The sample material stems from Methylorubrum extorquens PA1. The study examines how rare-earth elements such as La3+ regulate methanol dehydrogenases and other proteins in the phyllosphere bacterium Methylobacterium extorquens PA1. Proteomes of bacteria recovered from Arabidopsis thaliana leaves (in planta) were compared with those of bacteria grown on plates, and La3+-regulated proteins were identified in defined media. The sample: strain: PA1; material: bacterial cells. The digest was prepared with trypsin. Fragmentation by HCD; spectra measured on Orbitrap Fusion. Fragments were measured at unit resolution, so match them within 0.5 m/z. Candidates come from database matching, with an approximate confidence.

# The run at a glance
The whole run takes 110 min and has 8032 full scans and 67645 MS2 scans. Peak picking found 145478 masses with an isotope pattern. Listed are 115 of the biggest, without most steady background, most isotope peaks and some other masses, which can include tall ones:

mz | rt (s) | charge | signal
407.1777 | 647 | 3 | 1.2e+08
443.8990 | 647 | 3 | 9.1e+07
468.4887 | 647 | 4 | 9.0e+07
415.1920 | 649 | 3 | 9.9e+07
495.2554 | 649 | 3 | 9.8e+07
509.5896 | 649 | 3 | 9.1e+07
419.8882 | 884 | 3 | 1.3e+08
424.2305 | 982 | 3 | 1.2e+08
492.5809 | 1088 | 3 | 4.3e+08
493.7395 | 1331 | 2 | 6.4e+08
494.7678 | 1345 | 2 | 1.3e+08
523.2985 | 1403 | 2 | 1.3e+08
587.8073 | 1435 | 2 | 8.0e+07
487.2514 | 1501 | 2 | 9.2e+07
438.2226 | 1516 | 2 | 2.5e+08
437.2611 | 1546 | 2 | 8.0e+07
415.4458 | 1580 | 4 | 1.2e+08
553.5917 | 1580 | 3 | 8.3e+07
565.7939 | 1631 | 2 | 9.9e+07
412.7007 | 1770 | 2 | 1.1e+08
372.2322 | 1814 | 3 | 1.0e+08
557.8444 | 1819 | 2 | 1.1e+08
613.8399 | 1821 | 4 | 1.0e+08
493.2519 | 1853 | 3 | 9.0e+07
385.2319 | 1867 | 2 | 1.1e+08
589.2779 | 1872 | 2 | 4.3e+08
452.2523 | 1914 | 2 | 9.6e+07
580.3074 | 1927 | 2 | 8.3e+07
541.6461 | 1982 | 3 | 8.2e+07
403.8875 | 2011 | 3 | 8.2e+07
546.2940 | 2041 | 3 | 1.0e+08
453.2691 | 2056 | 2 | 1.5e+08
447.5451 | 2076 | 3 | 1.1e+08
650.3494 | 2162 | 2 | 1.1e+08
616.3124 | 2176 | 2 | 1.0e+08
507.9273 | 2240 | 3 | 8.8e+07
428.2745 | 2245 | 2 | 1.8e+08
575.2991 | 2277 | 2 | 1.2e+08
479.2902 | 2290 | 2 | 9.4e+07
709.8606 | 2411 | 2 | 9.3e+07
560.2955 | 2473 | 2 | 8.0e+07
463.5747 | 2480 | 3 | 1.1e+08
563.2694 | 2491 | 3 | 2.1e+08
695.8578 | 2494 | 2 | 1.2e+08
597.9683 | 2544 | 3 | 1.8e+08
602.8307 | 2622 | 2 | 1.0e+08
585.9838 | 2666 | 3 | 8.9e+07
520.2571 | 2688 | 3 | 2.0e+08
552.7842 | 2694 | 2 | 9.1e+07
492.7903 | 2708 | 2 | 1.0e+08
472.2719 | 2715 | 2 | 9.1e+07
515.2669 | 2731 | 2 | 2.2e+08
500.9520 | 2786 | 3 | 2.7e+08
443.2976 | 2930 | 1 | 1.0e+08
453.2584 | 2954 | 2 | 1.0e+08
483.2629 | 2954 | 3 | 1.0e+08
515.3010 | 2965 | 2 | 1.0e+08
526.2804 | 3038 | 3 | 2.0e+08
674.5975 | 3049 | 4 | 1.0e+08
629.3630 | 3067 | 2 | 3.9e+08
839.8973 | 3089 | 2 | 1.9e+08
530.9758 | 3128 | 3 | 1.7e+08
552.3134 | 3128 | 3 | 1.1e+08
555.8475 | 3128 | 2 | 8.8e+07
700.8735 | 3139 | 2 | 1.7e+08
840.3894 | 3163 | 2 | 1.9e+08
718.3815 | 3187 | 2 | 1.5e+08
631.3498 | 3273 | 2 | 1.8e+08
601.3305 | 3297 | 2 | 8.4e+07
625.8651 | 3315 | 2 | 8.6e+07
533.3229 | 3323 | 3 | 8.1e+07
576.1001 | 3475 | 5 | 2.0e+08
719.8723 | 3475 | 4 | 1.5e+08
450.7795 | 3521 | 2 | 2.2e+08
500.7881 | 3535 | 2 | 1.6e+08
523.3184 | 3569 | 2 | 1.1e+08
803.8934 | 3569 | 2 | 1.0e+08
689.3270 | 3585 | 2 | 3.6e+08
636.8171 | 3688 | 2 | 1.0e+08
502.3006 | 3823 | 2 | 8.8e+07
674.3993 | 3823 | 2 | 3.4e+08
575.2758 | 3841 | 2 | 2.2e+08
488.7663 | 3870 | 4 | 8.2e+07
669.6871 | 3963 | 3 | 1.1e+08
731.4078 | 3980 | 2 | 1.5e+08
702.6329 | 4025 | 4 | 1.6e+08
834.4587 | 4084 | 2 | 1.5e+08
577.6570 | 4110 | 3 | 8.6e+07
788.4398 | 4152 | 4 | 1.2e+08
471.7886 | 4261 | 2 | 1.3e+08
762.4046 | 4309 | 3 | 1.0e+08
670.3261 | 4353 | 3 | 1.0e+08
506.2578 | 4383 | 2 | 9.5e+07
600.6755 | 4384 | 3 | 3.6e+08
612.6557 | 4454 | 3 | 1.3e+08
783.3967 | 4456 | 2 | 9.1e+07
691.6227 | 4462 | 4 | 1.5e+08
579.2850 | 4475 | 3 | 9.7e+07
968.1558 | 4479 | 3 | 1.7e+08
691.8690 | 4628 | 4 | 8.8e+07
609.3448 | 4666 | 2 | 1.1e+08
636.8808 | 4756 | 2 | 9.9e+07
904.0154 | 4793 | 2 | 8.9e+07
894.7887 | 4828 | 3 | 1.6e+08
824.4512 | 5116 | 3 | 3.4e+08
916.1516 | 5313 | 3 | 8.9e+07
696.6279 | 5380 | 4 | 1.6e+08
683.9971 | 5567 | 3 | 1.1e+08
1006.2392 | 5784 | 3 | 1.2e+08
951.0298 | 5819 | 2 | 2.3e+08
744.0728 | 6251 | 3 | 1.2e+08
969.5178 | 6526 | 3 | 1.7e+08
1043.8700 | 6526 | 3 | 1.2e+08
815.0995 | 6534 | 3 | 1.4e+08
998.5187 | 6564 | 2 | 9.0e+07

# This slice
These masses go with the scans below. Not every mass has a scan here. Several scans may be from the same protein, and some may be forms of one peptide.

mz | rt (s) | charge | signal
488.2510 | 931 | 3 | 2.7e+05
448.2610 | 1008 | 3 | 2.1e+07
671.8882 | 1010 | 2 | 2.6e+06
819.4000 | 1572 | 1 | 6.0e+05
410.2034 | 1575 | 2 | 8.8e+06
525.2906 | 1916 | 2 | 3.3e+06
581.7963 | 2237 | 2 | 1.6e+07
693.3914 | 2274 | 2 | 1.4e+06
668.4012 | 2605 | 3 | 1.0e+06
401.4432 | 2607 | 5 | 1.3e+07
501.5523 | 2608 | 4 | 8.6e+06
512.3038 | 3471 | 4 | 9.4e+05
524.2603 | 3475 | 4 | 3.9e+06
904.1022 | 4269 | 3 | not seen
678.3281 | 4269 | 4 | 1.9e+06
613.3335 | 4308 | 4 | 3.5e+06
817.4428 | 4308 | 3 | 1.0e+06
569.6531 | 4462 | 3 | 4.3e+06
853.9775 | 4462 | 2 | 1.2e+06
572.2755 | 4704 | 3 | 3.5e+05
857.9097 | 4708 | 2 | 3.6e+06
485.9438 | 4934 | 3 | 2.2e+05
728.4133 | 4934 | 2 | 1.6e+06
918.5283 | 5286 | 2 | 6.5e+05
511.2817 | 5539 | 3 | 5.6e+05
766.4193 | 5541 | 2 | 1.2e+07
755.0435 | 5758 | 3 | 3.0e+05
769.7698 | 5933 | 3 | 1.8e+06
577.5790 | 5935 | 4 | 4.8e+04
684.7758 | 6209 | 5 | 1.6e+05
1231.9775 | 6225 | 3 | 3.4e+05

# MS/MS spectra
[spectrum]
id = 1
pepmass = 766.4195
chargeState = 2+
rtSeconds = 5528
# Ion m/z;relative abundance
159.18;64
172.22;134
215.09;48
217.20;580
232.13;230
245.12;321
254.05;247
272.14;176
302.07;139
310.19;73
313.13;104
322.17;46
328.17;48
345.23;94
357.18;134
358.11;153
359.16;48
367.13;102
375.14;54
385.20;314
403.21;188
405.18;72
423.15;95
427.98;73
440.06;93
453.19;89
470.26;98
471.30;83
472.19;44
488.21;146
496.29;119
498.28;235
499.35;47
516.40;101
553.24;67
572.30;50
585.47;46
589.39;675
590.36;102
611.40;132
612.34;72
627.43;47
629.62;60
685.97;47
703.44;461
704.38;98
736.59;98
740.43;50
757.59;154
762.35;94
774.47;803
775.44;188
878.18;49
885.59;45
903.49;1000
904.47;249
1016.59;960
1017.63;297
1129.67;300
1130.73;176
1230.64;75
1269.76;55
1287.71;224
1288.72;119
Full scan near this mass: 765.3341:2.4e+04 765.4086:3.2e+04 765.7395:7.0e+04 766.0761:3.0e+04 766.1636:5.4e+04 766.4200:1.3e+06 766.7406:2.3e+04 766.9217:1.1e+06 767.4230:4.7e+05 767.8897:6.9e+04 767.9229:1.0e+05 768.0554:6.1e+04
Fragment annotation:
232.13 y2 +GR
345.23 y3 +L
589.39 y5 +PF
703.44 y6 +N
774.47 y7 +A
903.49 y8 +E
1016.59 y9 +L
1129.67 y10 +L
1230.64 y11 +T
1287.71 y12 +G
245.12 b2 +ML
302.07 b3 +G
403.21 b4 +T
516.40 b5 +L
215.09 y2-17
328.17 y3-17
572.30 y5-17
885.59 y8-18
1269.76 y12-18
385.20 b4-18
498.28 b5-18
611.40 b6-18
740.43 b7-18
217.20 a2
375.14 a4
757.59 precursor-18^2
499.35 b5-18 iso1
590.36 y5 iso1
704.38 y6 iso1
775.44 y7 iso1
904.47 y8 iso1
1017.63 y9 iso1
1130.73 y10 iso1
1288.72 y12 iso1
What it could be:
* MLGTLLEANPFLGR (confidence 0.99)

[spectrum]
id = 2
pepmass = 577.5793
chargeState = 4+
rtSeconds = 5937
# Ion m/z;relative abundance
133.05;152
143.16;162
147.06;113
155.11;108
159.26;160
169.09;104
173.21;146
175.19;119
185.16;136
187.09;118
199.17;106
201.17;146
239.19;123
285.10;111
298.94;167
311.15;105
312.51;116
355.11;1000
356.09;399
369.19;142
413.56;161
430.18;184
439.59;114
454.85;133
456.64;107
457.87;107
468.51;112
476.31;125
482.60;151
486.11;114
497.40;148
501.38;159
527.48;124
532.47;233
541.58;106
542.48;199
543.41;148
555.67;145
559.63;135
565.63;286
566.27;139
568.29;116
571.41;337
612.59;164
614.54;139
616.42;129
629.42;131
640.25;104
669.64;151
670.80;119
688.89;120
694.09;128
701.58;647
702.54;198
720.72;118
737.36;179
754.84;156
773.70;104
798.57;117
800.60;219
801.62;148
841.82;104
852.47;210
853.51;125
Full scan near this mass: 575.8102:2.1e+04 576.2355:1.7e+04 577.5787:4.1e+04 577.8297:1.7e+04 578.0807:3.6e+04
Fragment annotation:
147.06 y1 +K
430.18 y4 +GLL
501.38 y5 +A
614.54 y6 +I
701.58 y7 +S
800.60 y8 +V
737.36 b7
852.47 b8 +D
355.11 y3-18
143.16 a2
702.54 y7 iso1
853.51 b8 iso1
What it could be:
* GLERAPIDIGEAGDIVSIAGLLK (confidence 0.99)

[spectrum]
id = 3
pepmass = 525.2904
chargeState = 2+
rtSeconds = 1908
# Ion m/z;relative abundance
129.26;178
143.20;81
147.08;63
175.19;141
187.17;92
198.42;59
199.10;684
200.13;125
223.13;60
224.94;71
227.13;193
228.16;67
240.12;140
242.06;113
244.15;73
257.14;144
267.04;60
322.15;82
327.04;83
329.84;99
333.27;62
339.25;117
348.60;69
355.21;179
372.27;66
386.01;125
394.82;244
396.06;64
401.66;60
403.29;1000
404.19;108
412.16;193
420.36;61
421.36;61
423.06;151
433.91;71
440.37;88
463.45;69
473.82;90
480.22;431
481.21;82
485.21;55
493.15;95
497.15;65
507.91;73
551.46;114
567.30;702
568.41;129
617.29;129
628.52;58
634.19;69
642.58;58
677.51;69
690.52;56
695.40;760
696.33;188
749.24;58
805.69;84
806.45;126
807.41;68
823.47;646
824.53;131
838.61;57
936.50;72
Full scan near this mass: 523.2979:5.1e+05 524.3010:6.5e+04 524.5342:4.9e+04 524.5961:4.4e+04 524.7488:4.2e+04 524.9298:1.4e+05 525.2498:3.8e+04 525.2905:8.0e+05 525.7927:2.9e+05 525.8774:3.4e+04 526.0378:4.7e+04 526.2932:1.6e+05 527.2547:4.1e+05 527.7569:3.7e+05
Fragment annotation:
175.19 y1 +R
322.15 y2 +F
480.22 y4 +GT
567.30 y5 +S
695.40 y6 +Q
823.47 y7 +Q
412.16 y7^2
936.50 y8 +L
227.13 b2 +LL
355.21 b3 +Q
403.29 y7-18^2
199.10 a2
481.21 y4 iso1
568.41 y5 iso1
696.33 y6 iso1
824.53 y7 iso1
What it could be:
* LLQQSGTFR (confidence 0.99)

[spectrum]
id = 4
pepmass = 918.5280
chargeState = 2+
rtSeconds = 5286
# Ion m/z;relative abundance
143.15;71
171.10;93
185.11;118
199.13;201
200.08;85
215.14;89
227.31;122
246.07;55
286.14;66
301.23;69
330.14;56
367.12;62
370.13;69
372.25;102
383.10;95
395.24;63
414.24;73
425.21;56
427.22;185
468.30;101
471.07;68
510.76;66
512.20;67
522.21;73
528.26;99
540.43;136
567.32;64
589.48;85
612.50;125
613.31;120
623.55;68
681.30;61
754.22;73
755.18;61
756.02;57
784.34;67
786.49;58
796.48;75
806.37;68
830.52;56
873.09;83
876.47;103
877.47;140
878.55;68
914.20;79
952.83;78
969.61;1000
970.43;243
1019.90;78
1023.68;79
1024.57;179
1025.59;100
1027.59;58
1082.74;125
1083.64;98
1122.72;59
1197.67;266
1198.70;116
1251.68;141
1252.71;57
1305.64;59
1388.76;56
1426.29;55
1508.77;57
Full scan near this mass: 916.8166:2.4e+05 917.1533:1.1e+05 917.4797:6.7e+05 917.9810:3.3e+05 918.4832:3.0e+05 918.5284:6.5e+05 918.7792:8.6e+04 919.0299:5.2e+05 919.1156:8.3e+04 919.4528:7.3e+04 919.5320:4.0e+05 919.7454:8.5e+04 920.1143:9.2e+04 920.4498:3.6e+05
Fragment annotation:
589.48 y5
969.61 y9
1082.74 y10 +L
1197.67 y11 +D
1508.77 y14 +PTL
227.31 b2 +LI
425.21 b4 +TP
372.25 y3-17
199.13 a2
970.43 y9 iso1
1083.64 y10 iso1
1198.70 y11 iso1
What it could be:
* LITPTLDLPPADTVLTR (confidence 0.90)

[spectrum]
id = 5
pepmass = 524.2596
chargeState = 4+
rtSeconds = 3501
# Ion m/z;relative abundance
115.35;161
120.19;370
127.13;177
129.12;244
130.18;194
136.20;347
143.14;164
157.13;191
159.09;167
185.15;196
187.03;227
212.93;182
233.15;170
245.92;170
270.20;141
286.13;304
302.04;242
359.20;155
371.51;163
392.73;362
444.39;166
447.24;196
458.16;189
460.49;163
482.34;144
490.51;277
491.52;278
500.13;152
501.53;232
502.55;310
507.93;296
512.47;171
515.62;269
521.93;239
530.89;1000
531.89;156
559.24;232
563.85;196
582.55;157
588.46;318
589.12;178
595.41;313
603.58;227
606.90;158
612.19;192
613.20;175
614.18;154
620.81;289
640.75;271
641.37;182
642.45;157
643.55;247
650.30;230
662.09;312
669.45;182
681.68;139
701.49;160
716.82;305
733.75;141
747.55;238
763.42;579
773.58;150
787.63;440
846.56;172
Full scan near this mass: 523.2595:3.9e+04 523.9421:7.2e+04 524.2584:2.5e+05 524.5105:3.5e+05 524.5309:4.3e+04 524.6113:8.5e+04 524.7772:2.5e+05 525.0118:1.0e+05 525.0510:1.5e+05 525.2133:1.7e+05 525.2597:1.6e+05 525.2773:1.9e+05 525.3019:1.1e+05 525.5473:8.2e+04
Fragment annotation: no assignments
What it could be: no reliable match

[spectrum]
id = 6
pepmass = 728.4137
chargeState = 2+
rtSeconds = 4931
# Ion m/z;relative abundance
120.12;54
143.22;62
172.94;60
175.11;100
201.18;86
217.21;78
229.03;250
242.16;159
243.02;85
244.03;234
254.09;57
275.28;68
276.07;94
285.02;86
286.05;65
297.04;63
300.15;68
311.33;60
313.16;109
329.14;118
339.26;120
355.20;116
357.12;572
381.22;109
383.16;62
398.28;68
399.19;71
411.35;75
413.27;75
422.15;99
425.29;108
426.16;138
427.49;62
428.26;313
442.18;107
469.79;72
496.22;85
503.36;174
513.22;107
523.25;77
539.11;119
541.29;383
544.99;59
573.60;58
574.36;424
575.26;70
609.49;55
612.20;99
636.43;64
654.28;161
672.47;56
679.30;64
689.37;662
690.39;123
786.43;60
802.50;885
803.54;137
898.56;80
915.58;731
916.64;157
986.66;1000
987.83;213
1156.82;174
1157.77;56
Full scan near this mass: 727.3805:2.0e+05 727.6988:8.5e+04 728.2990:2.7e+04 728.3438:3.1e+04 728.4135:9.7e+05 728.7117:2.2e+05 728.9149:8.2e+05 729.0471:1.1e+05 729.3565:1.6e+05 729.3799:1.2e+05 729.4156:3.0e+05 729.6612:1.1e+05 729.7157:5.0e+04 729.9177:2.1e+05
Fragment annotation:
175.11 y1 +R
276.07 y2 +T
503.36 y4 +NL
574.36 y5 +A
689.37 y6 +D
802.50 y7 +I
915.58 y8 +L
986.66 y9 +A
1156.82 y11 +GL
229.03 b2 +ID
300.15 b3 +A
357.12 b4 +G
541.29 b6 +LA
654.28 b7 +L
898.56 y8-17
339.26 b4-18
523.25 b6-18
636.43 b7-18
201.18 a2
329.14 a4
575.26 y5 iso1
690.39 y6 iso1
803.54 y7 iso1
916.64 y8 iso1
987.83 y9 iso1
1157.77 y11 iso1
What it could be:
* IDAGLALIDANLTR (confidence 0.99)

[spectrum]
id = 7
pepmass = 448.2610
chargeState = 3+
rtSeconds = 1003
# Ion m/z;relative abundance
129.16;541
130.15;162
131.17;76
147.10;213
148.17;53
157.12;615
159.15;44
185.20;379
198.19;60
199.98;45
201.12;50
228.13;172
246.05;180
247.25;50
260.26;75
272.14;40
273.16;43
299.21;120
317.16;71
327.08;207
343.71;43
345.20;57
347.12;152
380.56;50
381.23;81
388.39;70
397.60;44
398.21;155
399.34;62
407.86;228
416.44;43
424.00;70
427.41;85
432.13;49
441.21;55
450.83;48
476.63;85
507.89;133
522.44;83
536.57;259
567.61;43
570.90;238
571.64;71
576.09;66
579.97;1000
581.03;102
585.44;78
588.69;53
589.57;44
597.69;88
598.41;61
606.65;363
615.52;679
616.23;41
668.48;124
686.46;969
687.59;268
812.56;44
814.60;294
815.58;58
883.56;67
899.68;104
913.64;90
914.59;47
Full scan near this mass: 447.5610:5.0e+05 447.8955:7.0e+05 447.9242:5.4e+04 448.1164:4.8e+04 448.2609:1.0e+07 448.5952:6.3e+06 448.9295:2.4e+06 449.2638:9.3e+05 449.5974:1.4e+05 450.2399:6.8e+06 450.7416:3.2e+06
Fragment annotation:
147.10 y1 +K
260.26 y2 +I
686.46 y6
343.71 y6^2
814.60 y7 +K
407.86 y7^2
913.64 y8 +V
507.89 y9^2 +T
536.57 y10^2 +G
579.97 y11^2 +S
615.52 y12^2 +A
185.20 b2 +IA
272.14 b3 +S
129.16 y1-18
668.48 y6-18
570.90 y11-18^2
157.12 a2
687.59 y6 iso1
815.58 y7 iso1
914.59 y8 iso1
What it could be:
* IASGTVKPNQSIK (confidence 0.99)

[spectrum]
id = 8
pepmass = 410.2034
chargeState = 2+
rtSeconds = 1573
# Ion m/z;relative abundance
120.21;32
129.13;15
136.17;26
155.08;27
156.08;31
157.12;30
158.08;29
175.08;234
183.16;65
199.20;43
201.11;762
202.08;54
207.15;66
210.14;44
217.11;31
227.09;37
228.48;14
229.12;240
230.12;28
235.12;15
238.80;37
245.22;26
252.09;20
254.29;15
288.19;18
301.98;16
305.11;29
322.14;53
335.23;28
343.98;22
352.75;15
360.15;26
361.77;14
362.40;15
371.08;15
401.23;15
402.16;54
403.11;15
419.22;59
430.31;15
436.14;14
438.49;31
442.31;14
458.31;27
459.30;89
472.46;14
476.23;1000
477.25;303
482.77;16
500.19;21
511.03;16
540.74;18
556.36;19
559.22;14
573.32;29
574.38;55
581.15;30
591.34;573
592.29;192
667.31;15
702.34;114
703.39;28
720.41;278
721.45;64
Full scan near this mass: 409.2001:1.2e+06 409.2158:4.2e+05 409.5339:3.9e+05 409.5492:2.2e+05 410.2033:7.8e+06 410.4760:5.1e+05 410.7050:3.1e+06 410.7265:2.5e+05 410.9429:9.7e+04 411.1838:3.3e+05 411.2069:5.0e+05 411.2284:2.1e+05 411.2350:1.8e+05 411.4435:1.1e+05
Fragment annotation:
175.08 y1 +R
322.14 y2 +F
419.22 y3 +P
476.23 y4 +G
591.34 y5 +D
720.41 y6 +E
229.12 b2 +VE
305.11 y2-17
402.16 y3-17
459.30 y4-17
573.32 y5-18
702.34 y6-18
201.11 a2
403.11 y3-17 iso1
477.25 y4 iso1
592.29 y5 iso1
703.39 y6-18 iso1
721.45 y6 iso1
What it could be:
* VEDGPFR (confidence 0.99)

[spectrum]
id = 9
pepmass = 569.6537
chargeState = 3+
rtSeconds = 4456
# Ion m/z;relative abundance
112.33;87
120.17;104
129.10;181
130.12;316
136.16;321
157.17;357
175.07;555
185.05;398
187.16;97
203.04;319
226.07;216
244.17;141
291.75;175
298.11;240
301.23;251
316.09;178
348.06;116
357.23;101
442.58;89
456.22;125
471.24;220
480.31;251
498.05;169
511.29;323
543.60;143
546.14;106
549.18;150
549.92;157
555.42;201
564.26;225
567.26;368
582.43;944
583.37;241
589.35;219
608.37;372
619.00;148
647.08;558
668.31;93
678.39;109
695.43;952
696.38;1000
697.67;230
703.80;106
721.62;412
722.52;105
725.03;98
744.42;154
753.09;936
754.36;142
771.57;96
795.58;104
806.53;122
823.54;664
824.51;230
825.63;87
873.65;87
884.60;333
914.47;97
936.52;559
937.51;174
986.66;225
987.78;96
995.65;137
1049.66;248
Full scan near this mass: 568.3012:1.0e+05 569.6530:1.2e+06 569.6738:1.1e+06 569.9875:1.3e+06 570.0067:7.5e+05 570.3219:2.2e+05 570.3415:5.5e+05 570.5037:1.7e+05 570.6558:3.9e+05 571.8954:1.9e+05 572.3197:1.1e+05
Against scan 3, the neutral mass is about 657.37 Da heavier. Shared peaks include that scan's y1, y4, y5, y6, y7 and y8. Shifted by that mass: scan 3's b2 to 884.60 (b8 here).
Fragment annotation:
175.07 y1 +R
480.31 y4 +GTF
567.26 y5 +S
695.43 y6 +Q
823.54 y7 +Q
936.52 y8 +L
1049.66 y9 +L
589.35 y10^2 +K
647.08 y11^2 +D
696.38 y12^2 +V
753.09 y13^2 +L
203.04 b2 +TT
316.09 b3 +L
771.57 b7
884.60 b8 +L
157.17 y1-18
678.39 y6-17
498.05 b9-18^2
120.17 immonium F
824.51 y7 iso1
937.51 y8 iso1
What it could be:
* TTLVDKLLQQSGTFR (confidence 0.99)

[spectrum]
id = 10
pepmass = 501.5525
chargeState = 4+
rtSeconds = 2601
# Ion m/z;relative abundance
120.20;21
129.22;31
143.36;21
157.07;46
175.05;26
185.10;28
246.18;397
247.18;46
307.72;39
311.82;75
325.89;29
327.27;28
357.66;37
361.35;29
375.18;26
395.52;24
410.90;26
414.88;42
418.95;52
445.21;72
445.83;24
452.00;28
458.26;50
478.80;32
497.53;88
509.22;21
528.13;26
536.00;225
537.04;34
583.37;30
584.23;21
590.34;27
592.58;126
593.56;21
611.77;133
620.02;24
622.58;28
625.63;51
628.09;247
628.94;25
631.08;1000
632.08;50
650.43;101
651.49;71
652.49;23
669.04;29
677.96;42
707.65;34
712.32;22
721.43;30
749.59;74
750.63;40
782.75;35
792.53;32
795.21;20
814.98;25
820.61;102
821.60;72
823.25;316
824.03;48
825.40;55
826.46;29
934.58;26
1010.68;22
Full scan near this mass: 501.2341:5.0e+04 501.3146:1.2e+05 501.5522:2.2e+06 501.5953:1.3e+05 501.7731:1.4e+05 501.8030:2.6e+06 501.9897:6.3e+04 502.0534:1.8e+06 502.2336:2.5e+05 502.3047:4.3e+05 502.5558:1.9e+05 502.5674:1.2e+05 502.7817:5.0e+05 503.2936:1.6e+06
Fragment annotation:
175.05 y1 +R
246.18 y2 +A
361.35 y3 +D
458.26 y4 +P
536.00 y9^2
592.58 y10^2 +I
628.09 y11^2 +A
611.77 y16^3
631.08 y17^3 +G
650.43 b6
749.59 b7 +V
820.61 b8 +A
712.32 y6-17
750.63 b7 iso1
What it could be:
* IGLRPIVAINKVDRPDAR (confidence 0.99)

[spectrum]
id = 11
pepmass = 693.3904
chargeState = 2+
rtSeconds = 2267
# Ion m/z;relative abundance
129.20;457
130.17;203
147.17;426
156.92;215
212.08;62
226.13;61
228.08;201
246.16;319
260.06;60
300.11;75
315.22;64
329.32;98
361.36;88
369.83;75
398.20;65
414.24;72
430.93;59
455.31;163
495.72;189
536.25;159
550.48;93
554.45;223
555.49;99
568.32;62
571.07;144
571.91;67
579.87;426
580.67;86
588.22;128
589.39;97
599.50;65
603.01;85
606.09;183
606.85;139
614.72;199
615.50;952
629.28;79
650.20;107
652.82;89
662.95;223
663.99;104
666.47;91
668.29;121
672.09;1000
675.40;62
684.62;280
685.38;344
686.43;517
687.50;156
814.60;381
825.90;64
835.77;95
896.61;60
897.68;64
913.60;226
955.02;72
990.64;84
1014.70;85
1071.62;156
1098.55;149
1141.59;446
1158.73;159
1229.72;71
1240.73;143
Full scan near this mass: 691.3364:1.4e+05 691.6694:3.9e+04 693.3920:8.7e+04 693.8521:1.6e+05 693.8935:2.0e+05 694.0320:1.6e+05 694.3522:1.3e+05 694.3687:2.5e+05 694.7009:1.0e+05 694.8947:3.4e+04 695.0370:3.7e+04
Relative to scan 7, the neutral mass is about 43.01 Da heavier. Recurring here: that scan's y1, y6, y7, y8, y11^2 and y12^2. Moved by the same mass: that scan's b2 to 228.08, b3 to 315.22.
Fragment annotation:
147.17 y1 +K
589.39 y5
686.43 y6 +P
814.60 y7 +K
913.60 y8 +V
1014.70 y9 +T
1071.62 y10 +G
1158.73 y11 +S
579.87 y11^2
1229.72 y12 +A
615.50 y12^2
228.08 b2 +[+43.0058]-IA
315.22 b3 +S
329.32 y3-18
896.61 y8-17
571.07 y11-18^2
455.31 b5-18
129.20 a1
684.62 precursor-18^2
685.38 precursor-17^2
687.50 y6 iso1
What it could be:
* [+43.0058]-IASGTVKPNQSIK (confidence 0.85)
* other (confidence 0.15)

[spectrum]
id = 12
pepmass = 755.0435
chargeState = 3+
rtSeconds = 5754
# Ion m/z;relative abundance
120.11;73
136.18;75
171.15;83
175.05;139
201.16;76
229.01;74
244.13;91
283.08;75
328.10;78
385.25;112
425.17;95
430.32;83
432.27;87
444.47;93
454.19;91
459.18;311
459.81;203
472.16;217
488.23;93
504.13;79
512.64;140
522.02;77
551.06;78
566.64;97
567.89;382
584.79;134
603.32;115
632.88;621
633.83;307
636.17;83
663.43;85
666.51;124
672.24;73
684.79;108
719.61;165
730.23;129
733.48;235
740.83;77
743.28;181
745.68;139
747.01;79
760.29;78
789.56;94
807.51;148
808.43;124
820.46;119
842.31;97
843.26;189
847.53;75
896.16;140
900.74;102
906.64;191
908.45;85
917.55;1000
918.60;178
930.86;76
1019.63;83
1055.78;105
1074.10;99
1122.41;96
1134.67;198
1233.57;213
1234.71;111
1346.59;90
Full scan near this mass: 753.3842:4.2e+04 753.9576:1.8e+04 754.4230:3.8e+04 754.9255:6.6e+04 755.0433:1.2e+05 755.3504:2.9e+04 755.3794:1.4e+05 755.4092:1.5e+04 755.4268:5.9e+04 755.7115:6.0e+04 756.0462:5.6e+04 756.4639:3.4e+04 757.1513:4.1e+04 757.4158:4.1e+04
Fragment annotation:
175.05 y1 +R
432.27 y3 +QE
719.61 y5 +WT
820.46 y6 +T
917.55 y7 +P
459.18 y7^2
730.23 b6
1134.67 b10
567.89 b10^2
1233.57 b11 +V
1346.59 b12 +L
120.11 immonium F
918.60 y7 iso1
1234.71 b11 iso1
What it could be:
* VDDPFRFADAVLPTWTQER (confidence 0.99)

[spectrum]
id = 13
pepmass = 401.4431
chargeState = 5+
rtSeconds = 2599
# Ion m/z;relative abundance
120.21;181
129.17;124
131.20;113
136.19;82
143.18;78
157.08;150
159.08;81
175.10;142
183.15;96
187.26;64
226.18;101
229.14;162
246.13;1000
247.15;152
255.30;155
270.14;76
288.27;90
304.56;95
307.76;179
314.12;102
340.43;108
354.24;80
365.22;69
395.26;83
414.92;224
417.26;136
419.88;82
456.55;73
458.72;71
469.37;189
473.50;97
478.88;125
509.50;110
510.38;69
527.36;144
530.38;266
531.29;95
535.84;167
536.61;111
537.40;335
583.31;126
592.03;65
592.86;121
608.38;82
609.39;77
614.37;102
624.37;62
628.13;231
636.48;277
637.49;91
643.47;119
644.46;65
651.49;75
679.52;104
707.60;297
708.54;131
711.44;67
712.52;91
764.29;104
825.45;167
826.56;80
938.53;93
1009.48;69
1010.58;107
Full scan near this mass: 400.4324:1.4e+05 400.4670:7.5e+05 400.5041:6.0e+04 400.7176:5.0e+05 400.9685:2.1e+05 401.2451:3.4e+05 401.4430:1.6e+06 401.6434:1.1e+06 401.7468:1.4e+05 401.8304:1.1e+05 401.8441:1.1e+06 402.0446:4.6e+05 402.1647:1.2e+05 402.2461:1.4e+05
The same neutral mass as scan 10, in a different charge state and at about the same time. Shared peaks include that scan's y1, y2, y9^2 and y11^2.
Fragment annotation:
175.10 y1 +R
246.13 y2 +A
614.37 y5 +RPD
307.76 y5^2
365.22 y6^2 +D
414.92 y7^2 +V
478.88 y8^2 +K
535.84 y9^2 +N
628.13 y11^2 +AI
537.40 b5
157.08 y1-18
229.14 y2-17
711.44 y6-18
938.53 y8-18
143.18 a2
What it could be:
* IGLRPIVAINKVDRPDAR (confidence 0.99)

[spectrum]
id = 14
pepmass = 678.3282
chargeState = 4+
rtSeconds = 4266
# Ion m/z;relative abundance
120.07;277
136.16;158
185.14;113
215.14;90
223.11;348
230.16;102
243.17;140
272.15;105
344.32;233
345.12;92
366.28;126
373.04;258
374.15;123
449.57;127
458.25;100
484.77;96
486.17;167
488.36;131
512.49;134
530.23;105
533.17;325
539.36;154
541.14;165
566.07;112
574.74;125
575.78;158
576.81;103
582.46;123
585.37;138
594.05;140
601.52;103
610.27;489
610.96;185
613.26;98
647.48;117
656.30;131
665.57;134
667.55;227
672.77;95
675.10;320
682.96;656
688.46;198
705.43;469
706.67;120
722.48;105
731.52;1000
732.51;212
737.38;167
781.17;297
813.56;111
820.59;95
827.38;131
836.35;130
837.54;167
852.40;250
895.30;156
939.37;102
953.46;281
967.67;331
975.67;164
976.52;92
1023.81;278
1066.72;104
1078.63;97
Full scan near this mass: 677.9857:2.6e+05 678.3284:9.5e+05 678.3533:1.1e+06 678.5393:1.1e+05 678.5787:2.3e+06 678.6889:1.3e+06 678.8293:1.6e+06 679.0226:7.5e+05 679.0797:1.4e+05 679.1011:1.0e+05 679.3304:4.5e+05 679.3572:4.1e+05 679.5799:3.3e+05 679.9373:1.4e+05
Fragment annotation:
539.36 y9^2
610.27 y11^2 +AA
675.10 y12^2 +E
731.52 y13^2 +I
781.17 y14^2 +V
837.54 y15^2 +L
895.30 y16^2 +D
1023.81 y18^2 +PC[+57.0215]
682.96 y18^3
366.28 b3 +SYD
594.05 b5 +DL
585.37 y5-18
223.11 a2
136.16 immonium Y
What it could be:
* SYDDLAPC[+57.0215]DLVIEAATEDEATKRK (confidence 0.99)

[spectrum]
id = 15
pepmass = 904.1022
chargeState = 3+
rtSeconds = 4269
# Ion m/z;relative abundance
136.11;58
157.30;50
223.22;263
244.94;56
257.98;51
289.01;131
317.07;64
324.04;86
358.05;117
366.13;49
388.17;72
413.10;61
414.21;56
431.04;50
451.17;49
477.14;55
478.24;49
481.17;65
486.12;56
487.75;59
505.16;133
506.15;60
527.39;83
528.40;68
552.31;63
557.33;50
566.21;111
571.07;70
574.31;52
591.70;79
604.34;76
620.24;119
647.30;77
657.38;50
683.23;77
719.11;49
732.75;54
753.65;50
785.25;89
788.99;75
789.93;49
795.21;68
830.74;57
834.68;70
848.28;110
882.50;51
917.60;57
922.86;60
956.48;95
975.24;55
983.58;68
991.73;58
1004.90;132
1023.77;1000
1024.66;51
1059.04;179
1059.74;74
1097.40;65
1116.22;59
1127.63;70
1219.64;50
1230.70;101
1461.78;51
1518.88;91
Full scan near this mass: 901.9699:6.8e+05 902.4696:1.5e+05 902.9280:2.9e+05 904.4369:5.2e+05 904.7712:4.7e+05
Fragment annotation:
1219.64 y11
1461.78 y13 +IE
975.24 y17^2
1023.77 y18^2 +P
1059.04 y19^2 +A
1230.70 y22^2 +DDL
366.13 b3 +SYD
481.17 b4 +D
647.30 b6-18
223.22 a2
566.21 a5
136.11 immonium Y
What it could be:
* SYDDLAPC[+57.0215]DLVIEAATEDEATKRK (confidence 0.99)

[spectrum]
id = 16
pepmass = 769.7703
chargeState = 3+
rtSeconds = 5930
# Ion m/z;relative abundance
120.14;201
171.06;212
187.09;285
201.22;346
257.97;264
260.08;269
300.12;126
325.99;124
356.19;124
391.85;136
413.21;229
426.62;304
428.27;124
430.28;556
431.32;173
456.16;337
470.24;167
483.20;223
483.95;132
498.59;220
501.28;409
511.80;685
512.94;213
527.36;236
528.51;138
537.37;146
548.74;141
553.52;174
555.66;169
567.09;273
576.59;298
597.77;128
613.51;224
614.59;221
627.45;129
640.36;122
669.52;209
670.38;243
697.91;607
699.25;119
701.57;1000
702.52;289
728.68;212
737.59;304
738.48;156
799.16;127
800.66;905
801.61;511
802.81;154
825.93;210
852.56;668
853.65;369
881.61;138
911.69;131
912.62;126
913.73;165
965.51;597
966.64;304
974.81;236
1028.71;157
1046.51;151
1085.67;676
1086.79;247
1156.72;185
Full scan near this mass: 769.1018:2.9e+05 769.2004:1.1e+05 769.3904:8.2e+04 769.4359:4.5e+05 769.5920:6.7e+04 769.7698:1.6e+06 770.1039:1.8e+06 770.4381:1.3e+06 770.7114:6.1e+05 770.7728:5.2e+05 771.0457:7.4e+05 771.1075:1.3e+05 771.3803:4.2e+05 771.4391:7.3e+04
Same neutral mass as scan 2, at another charge and at about the same time. Shared peaks include scan 2's b7, b8, y4, y5, y7 and y8.
Fragment annotation:
260.08 y2 +LK
430.28 y4 +GL
501.28 y5 +A
701.57 y7 +SI
800.66 y8 +V
913.73 y9 +I
1028.71 y10 +D
1085.67 y11 +G
1156.72 y12 +A
728.68 y15^2 +IGE
670.38 y20^3
171.06 b2 +GL
300.12 b3 +E
456.16 b4 +R
527.36 b5 +A
737.59 b7 +PI
852.56 b8 +D
426.62 b8^2
965.51 b9 +I
511.80 b10^2 +G
576.59 b11^2 +E
640.36 b13^2 +AG
697.91 b14^2 +D
356.19 y3-17
413.21 y4-17
428.27 a4
483.20 b9^2 or y5-18
431.32 y4 iso1
702.52 y7 iso1
738.48 b7 iso1
801.61 y8 iso1
853.65 b8 iso1
966.64 b9 iso1
1086.79 y11 iso1
What it could be:
* GLERAPIDIGEAGDIVSIAGLLK (confidence 0.99)

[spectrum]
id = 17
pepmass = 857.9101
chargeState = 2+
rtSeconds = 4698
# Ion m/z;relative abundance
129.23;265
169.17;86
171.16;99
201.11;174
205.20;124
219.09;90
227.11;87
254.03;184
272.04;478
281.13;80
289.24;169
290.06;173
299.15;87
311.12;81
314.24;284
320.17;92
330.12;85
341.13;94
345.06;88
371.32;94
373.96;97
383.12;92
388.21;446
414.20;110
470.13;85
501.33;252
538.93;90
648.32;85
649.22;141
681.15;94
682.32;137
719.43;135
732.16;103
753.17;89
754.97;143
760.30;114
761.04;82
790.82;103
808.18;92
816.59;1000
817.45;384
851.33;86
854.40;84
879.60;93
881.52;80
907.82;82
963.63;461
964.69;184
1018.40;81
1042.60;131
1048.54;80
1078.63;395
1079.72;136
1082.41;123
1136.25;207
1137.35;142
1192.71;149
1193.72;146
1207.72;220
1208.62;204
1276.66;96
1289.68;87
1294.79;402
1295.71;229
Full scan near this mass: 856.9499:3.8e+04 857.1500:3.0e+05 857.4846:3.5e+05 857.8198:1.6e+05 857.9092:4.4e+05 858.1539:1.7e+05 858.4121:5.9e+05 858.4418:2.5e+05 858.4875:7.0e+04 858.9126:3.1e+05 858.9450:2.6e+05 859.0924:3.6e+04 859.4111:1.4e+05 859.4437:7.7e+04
Fragment annotation:
289.24 y2 +NR
388.21 y3 +V
501.33 y4 +I
648.32 y5 +F
719.43 y6 +A
816.59 y7 +P
963.63 y8 +F
1078.63 y9 +D
1207.72 y10 +E
1294.79 y11 +S
290.06 b3 +TST
371.32 y3-17
1276.66 y11-18
171.16 b2-18
881.52 b8-18
817.45 y7 iso1
964.69 y8 iso1
1079.72 y9 iso1
1208.62 y10 iso1
1295.71 y11 iso1
What it could be:
* TSTMSEDFPAFIVNR (confidence 0.99)

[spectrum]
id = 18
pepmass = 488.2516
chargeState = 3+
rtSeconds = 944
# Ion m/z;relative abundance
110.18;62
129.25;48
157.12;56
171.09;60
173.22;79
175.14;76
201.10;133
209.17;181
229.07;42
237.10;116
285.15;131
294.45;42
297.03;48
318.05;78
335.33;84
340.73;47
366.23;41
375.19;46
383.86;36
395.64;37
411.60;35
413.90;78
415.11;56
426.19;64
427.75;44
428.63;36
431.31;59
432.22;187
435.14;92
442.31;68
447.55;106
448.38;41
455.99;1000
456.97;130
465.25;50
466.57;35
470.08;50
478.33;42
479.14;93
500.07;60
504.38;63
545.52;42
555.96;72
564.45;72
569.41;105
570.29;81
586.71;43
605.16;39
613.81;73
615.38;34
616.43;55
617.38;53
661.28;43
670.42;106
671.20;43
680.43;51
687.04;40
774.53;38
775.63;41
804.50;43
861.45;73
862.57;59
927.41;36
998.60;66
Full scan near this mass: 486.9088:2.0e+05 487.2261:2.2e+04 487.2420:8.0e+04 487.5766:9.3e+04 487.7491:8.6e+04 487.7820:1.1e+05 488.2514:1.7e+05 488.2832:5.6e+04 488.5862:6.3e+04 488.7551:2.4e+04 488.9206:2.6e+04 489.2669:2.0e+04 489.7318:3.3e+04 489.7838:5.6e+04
Fragment annotation:
175.14 y1 +R
375.19 y3 +AE
432.22 y4 +G
569.41 y5 +H
670.42 y6 +T
998.60 y10
564.45 y11^2 +E
613.81 y12^2 +V
237.10 b2 +HV
465.25 b4 +VE
680.43 b7 +AGS
340.73 b7^2
447.55 b9^2 +IT
157.12 y1-18
455.99 y9-17^2
209.17 a2
285.15 y5^2 or y8-18^3
What it could be:
* HVVEAGSITHGAER (confidence 0.99)

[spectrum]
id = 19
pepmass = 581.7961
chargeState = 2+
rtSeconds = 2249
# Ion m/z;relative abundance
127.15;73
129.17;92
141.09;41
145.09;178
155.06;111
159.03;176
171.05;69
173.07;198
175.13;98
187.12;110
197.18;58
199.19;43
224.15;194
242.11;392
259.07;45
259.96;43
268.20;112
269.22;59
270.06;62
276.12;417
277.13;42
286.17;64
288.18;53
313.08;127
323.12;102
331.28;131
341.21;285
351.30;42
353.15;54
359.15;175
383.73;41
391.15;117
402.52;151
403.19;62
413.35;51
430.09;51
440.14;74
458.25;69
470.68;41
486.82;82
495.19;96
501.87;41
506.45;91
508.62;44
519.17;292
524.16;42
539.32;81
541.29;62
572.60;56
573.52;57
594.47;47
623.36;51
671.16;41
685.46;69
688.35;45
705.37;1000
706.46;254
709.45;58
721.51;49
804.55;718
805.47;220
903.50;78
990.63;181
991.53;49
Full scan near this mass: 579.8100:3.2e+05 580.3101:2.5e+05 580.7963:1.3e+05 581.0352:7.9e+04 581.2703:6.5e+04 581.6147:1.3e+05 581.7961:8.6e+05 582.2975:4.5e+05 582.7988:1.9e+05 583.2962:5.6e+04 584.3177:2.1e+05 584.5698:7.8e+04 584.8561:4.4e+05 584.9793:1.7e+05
Fragment annotation:
175.13 y1 +R
276.12 y2 +T
391.15 y3 +D
519.17 y4 +Q
705.37 y5 +W
353.15 y5^2
804.55 y6 +V
903.50 y7 +V
990.63 y8 +S
173.07 b2 +AT
359.15 b4 +SV
458.25 b5 +V
259.07 y2-17
688.35 y5-17
486.82 y8-18^2
155.06 b2-18
242.11 b3-18
341.21 b4-18
440.14 b5-18
145.09 a2
331.28 a4
159.03 immonium W
706.46 y5 iso1
805.47 y6 iso1
991.53 y8 iso1
What it could be:
* ATSVVWQDTR (confidence 0.99)

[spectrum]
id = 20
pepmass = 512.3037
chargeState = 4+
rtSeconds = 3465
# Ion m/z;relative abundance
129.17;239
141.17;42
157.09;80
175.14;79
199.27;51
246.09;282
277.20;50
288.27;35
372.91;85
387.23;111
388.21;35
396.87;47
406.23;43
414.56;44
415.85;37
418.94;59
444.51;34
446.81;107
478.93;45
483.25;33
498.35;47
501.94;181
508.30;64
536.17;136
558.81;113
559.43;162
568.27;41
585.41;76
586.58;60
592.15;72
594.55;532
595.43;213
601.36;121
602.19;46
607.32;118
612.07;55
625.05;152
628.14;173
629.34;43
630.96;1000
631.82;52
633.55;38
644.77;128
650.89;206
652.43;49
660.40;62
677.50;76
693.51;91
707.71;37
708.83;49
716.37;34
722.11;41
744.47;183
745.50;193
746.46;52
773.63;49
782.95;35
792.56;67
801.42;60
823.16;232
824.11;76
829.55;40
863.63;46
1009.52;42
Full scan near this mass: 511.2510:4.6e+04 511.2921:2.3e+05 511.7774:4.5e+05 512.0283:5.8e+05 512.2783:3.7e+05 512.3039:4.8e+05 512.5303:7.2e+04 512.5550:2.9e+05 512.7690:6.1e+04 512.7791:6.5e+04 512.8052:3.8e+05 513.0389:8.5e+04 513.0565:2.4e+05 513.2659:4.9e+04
Relative to scan 10, this peptide measures about 43.00 Da heavier. Shared peaks include that scan's y1, y2, y9^2, y11^2 and y17^3. Moved by the same mass: scan 10's b6 to 693.51, b7 to 792.56, b8 to 863.63.
Fragment annotation:
175.14 y1 +R
246.09 y2 +A
536.17 y9^2
628.14 y11^2 +AI
677.50 y12^2 +V
630.96 y17^3
483.25 b4
693.51 b6 +PI
792.56 b7 +V
863.63 b8 +A
129.17 a1
625.05 b17^3 or y17-18^3
650.89 b12-17^2 or b12-18^2
What it could be:
* [+43.0058]-IGLRPIVAINKVDRPDAR (confidence 0.80)
* other (confidence 0.20)

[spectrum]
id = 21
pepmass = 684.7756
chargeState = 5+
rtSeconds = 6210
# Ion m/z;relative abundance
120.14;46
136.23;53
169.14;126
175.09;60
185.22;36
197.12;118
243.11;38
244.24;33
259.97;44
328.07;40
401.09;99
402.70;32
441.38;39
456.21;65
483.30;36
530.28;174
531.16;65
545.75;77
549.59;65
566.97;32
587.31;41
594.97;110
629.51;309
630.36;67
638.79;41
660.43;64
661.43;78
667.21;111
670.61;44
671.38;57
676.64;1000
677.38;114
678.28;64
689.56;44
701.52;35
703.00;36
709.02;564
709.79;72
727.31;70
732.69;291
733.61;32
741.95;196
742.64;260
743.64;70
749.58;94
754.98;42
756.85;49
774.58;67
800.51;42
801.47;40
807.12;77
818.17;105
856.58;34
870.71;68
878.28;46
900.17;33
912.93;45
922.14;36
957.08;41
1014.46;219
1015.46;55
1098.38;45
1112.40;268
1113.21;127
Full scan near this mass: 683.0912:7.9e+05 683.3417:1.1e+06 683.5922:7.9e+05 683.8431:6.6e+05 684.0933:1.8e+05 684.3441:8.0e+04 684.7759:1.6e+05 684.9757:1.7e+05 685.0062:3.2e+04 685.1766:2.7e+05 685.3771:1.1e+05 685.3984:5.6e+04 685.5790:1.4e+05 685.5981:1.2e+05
Fragment annotation:
175.09 y1 +R
401.09 y3 +LI
530.28 y4 +E
629.51 y5 +V
742.64 y6 +L
870.71 y7 +Q
185.22 b2 +LA
749.58 b14^2
818.17 b15^2 +H
594.97 b16^3 +F
957.08 b17^2 +M
1014.46 b18^2 +N
676.64 b18^3
709.02 b19^3 +P
1112.40 b20^2 +V
741.95 b20^3
120.14 immonium F
531.16 y4 iso1
630.36 y5 iso1
743.64 y6 iso1
What it could be:
* LAAATDRPDRFIGIHFMNPVPVMQLVELIR (confidence 0.99)

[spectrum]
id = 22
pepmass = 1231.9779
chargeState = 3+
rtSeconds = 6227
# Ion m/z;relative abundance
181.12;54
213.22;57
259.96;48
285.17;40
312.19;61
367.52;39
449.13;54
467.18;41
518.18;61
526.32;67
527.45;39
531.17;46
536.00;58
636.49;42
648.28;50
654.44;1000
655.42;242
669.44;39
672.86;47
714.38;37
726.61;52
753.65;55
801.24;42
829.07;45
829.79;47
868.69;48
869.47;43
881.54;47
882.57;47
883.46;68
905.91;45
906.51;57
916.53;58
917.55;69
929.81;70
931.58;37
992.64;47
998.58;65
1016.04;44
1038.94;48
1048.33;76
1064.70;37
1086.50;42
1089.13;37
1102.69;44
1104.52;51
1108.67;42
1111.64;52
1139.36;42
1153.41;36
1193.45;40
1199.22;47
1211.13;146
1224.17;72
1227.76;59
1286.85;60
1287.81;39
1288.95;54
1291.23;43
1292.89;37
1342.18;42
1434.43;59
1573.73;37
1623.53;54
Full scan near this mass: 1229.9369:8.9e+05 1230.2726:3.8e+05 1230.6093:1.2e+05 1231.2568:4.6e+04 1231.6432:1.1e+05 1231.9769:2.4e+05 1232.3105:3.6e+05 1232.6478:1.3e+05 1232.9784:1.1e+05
Fragment annotation:
654.44 y6
753.65 y7 +V
916.53 y8 +Y
1102.69 y9 +W
1286.85 y11 +PS
213.22 b2 +VI
312.19 b3 +V
1048.33 b20^2
636.49 y6-18
655.42 y6 iso1
1287.81 y11 iso1
What it could be:
* VIVGKPTSPTPTFSGMMEYAVVNPSWYVPPSILK at M+1 (confidence 0.90)

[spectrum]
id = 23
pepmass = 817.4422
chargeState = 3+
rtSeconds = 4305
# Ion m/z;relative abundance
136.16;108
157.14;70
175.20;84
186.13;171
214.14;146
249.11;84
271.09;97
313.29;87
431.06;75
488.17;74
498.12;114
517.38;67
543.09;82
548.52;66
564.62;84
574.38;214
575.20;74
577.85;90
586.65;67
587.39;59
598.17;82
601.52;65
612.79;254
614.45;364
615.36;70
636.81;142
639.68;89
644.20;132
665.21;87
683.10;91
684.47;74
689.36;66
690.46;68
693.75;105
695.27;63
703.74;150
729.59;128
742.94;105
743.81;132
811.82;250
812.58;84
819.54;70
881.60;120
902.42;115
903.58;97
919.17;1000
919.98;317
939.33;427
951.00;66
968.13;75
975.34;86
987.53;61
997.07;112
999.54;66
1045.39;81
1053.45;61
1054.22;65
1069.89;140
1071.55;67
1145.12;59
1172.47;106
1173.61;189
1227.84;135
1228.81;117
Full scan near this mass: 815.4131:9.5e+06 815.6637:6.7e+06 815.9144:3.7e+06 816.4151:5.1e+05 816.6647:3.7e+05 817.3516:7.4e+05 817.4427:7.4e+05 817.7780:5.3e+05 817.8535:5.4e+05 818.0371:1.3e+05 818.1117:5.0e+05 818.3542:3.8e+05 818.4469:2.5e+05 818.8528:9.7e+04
Compared with scan 6, the neutral mass is about 994.49 Da heavier. Recurring here: scan 6's y1, y5 and y6.
Fragment annotation:
175.20 y1 +R
574.38 y5
689.36 y6 +D
1227.84 y12
919.17 y17^2
703.74 y19^3 +RD
881.60 b16^2
939.33 b17^2 +D
157.14 y1-18
614.45 b5 or y12^2
811.82 precursor-18^3
575.20 y5 iso1
1228.81 y12 iso1
What it could be:
* LNDRDPQRIDAGLALIDANLTR (confidence 0.90)

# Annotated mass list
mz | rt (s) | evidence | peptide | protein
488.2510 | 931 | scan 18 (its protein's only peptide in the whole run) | HVVEAGSITHGAER | LysR family transcriptional regulator (A0A2N9AMH7) (rests on one peptide)
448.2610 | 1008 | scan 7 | IASGTVKPNQSIK | typA
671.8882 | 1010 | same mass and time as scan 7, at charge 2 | IASGTVKPNQSIK | typA
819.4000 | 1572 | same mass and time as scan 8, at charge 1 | VEDGPFR | typA
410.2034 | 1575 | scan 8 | VEDGPFR | typA
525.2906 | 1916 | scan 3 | LLQQSGTFR | typA
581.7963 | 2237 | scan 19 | ATSVVWQDTR | typA
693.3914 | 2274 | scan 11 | [+43.0058]-IASGTVKPNQSIK | typA
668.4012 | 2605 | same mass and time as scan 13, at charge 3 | IGLRPIVAINKVDRPDAR | typA
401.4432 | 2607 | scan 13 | IGLRPIVAINKVDRPDAR | typA
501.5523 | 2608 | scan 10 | IGLRPIVAINKVDRPDAR | typA
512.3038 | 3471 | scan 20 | [+43.0058]-IGLRPIVAINKVDRPDAR (uncertain) | typA, if the peptide is right
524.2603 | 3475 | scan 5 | unknown | -
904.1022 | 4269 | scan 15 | SYDDLAPC[+57.0215]DLVIEAATEDEATKRK | hbdA
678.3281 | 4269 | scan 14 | SYDDLAPC[+57.0215]DLVIEAATEDEATKRK | hbdA
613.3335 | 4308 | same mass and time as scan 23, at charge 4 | LNDRDPQRIDAGLALIDANLTR | hbdA
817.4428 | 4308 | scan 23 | LNDRDPQRIDAGLALIDANLTR | hbdA
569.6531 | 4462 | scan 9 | TTLVDKLLQQSGTFR | typA
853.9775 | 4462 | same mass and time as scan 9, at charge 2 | TTLVDKLLQQSGTFR | typA
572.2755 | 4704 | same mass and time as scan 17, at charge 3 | TSTMSEDFPAFIVNR | hbdA
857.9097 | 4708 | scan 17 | TSTMSEDFPAFIVNR | hbdA
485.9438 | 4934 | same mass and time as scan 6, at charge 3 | IDAGLALIDANLTR | hbdA
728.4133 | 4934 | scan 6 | IDAGLALIDANLTR | hbdA
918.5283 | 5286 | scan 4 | LITPTLDLPPADTVLTR | L,D-TPase catalytic domain-containing protein (A0A2N9AQP9)
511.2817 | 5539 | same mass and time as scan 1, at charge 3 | MLGTLLEANPFLGR | typA
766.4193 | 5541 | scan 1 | MLGTLLEANPFLGR | typA
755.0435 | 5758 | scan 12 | VDDPFRFADAVLPTWTQER | L,D-TPase catalytic domain-containing protein (A0A2N9AQP9)
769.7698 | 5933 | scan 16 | GLERAPIDIGEAGDIVSIAGLLK | typA
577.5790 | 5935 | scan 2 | GLERAPIDIGEAGDIVSIAGLLK | typA
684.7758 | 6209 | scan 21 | LAAATDRPDRFIGIHFMNPVPVMQLVELIR | hbdA
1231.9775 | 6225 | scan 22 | VIVGKPTSPTPTFSGMMEYAVVNPSWYVPPSILK at M+1 | L,D-TPase catalytic domain-containing protein (A0A2N9AQP9)

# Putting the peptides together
- Scans 1, 2, 3, 7, 8, 9, 10, 11, 13, 16 and 19: 8 peptides of Large ribosomal subunit assembly factor BipA (typA, A0A1S1P7R4, Methylorubrum extorquens). These scans cover residues 17-31, 58-67, 117-134, 198-218, 224-236 and 258-280 of its 608 residues. Scan 20 may belong here too.
- Scans 4, 12 and 22: 3 peptides of L,D-TPase catalytic domain-containing protein (TK0001_3041, A0A2N9AQP9, Methylorubrum extorquens). These scans cover residues 205-221, 396-429 and 499-517 of its 638 residues.
- Scans 6, 14, 15, 17, 21 and 23: 5 peptides of 3-hydroxybutyryl-CoA dehydrogenase (hbdA, A0A1P8QWF7, Methylorubrum extorquens). These scans cover residues 33-54, 78-101, 128-157 and 179-193 of its 293 residues.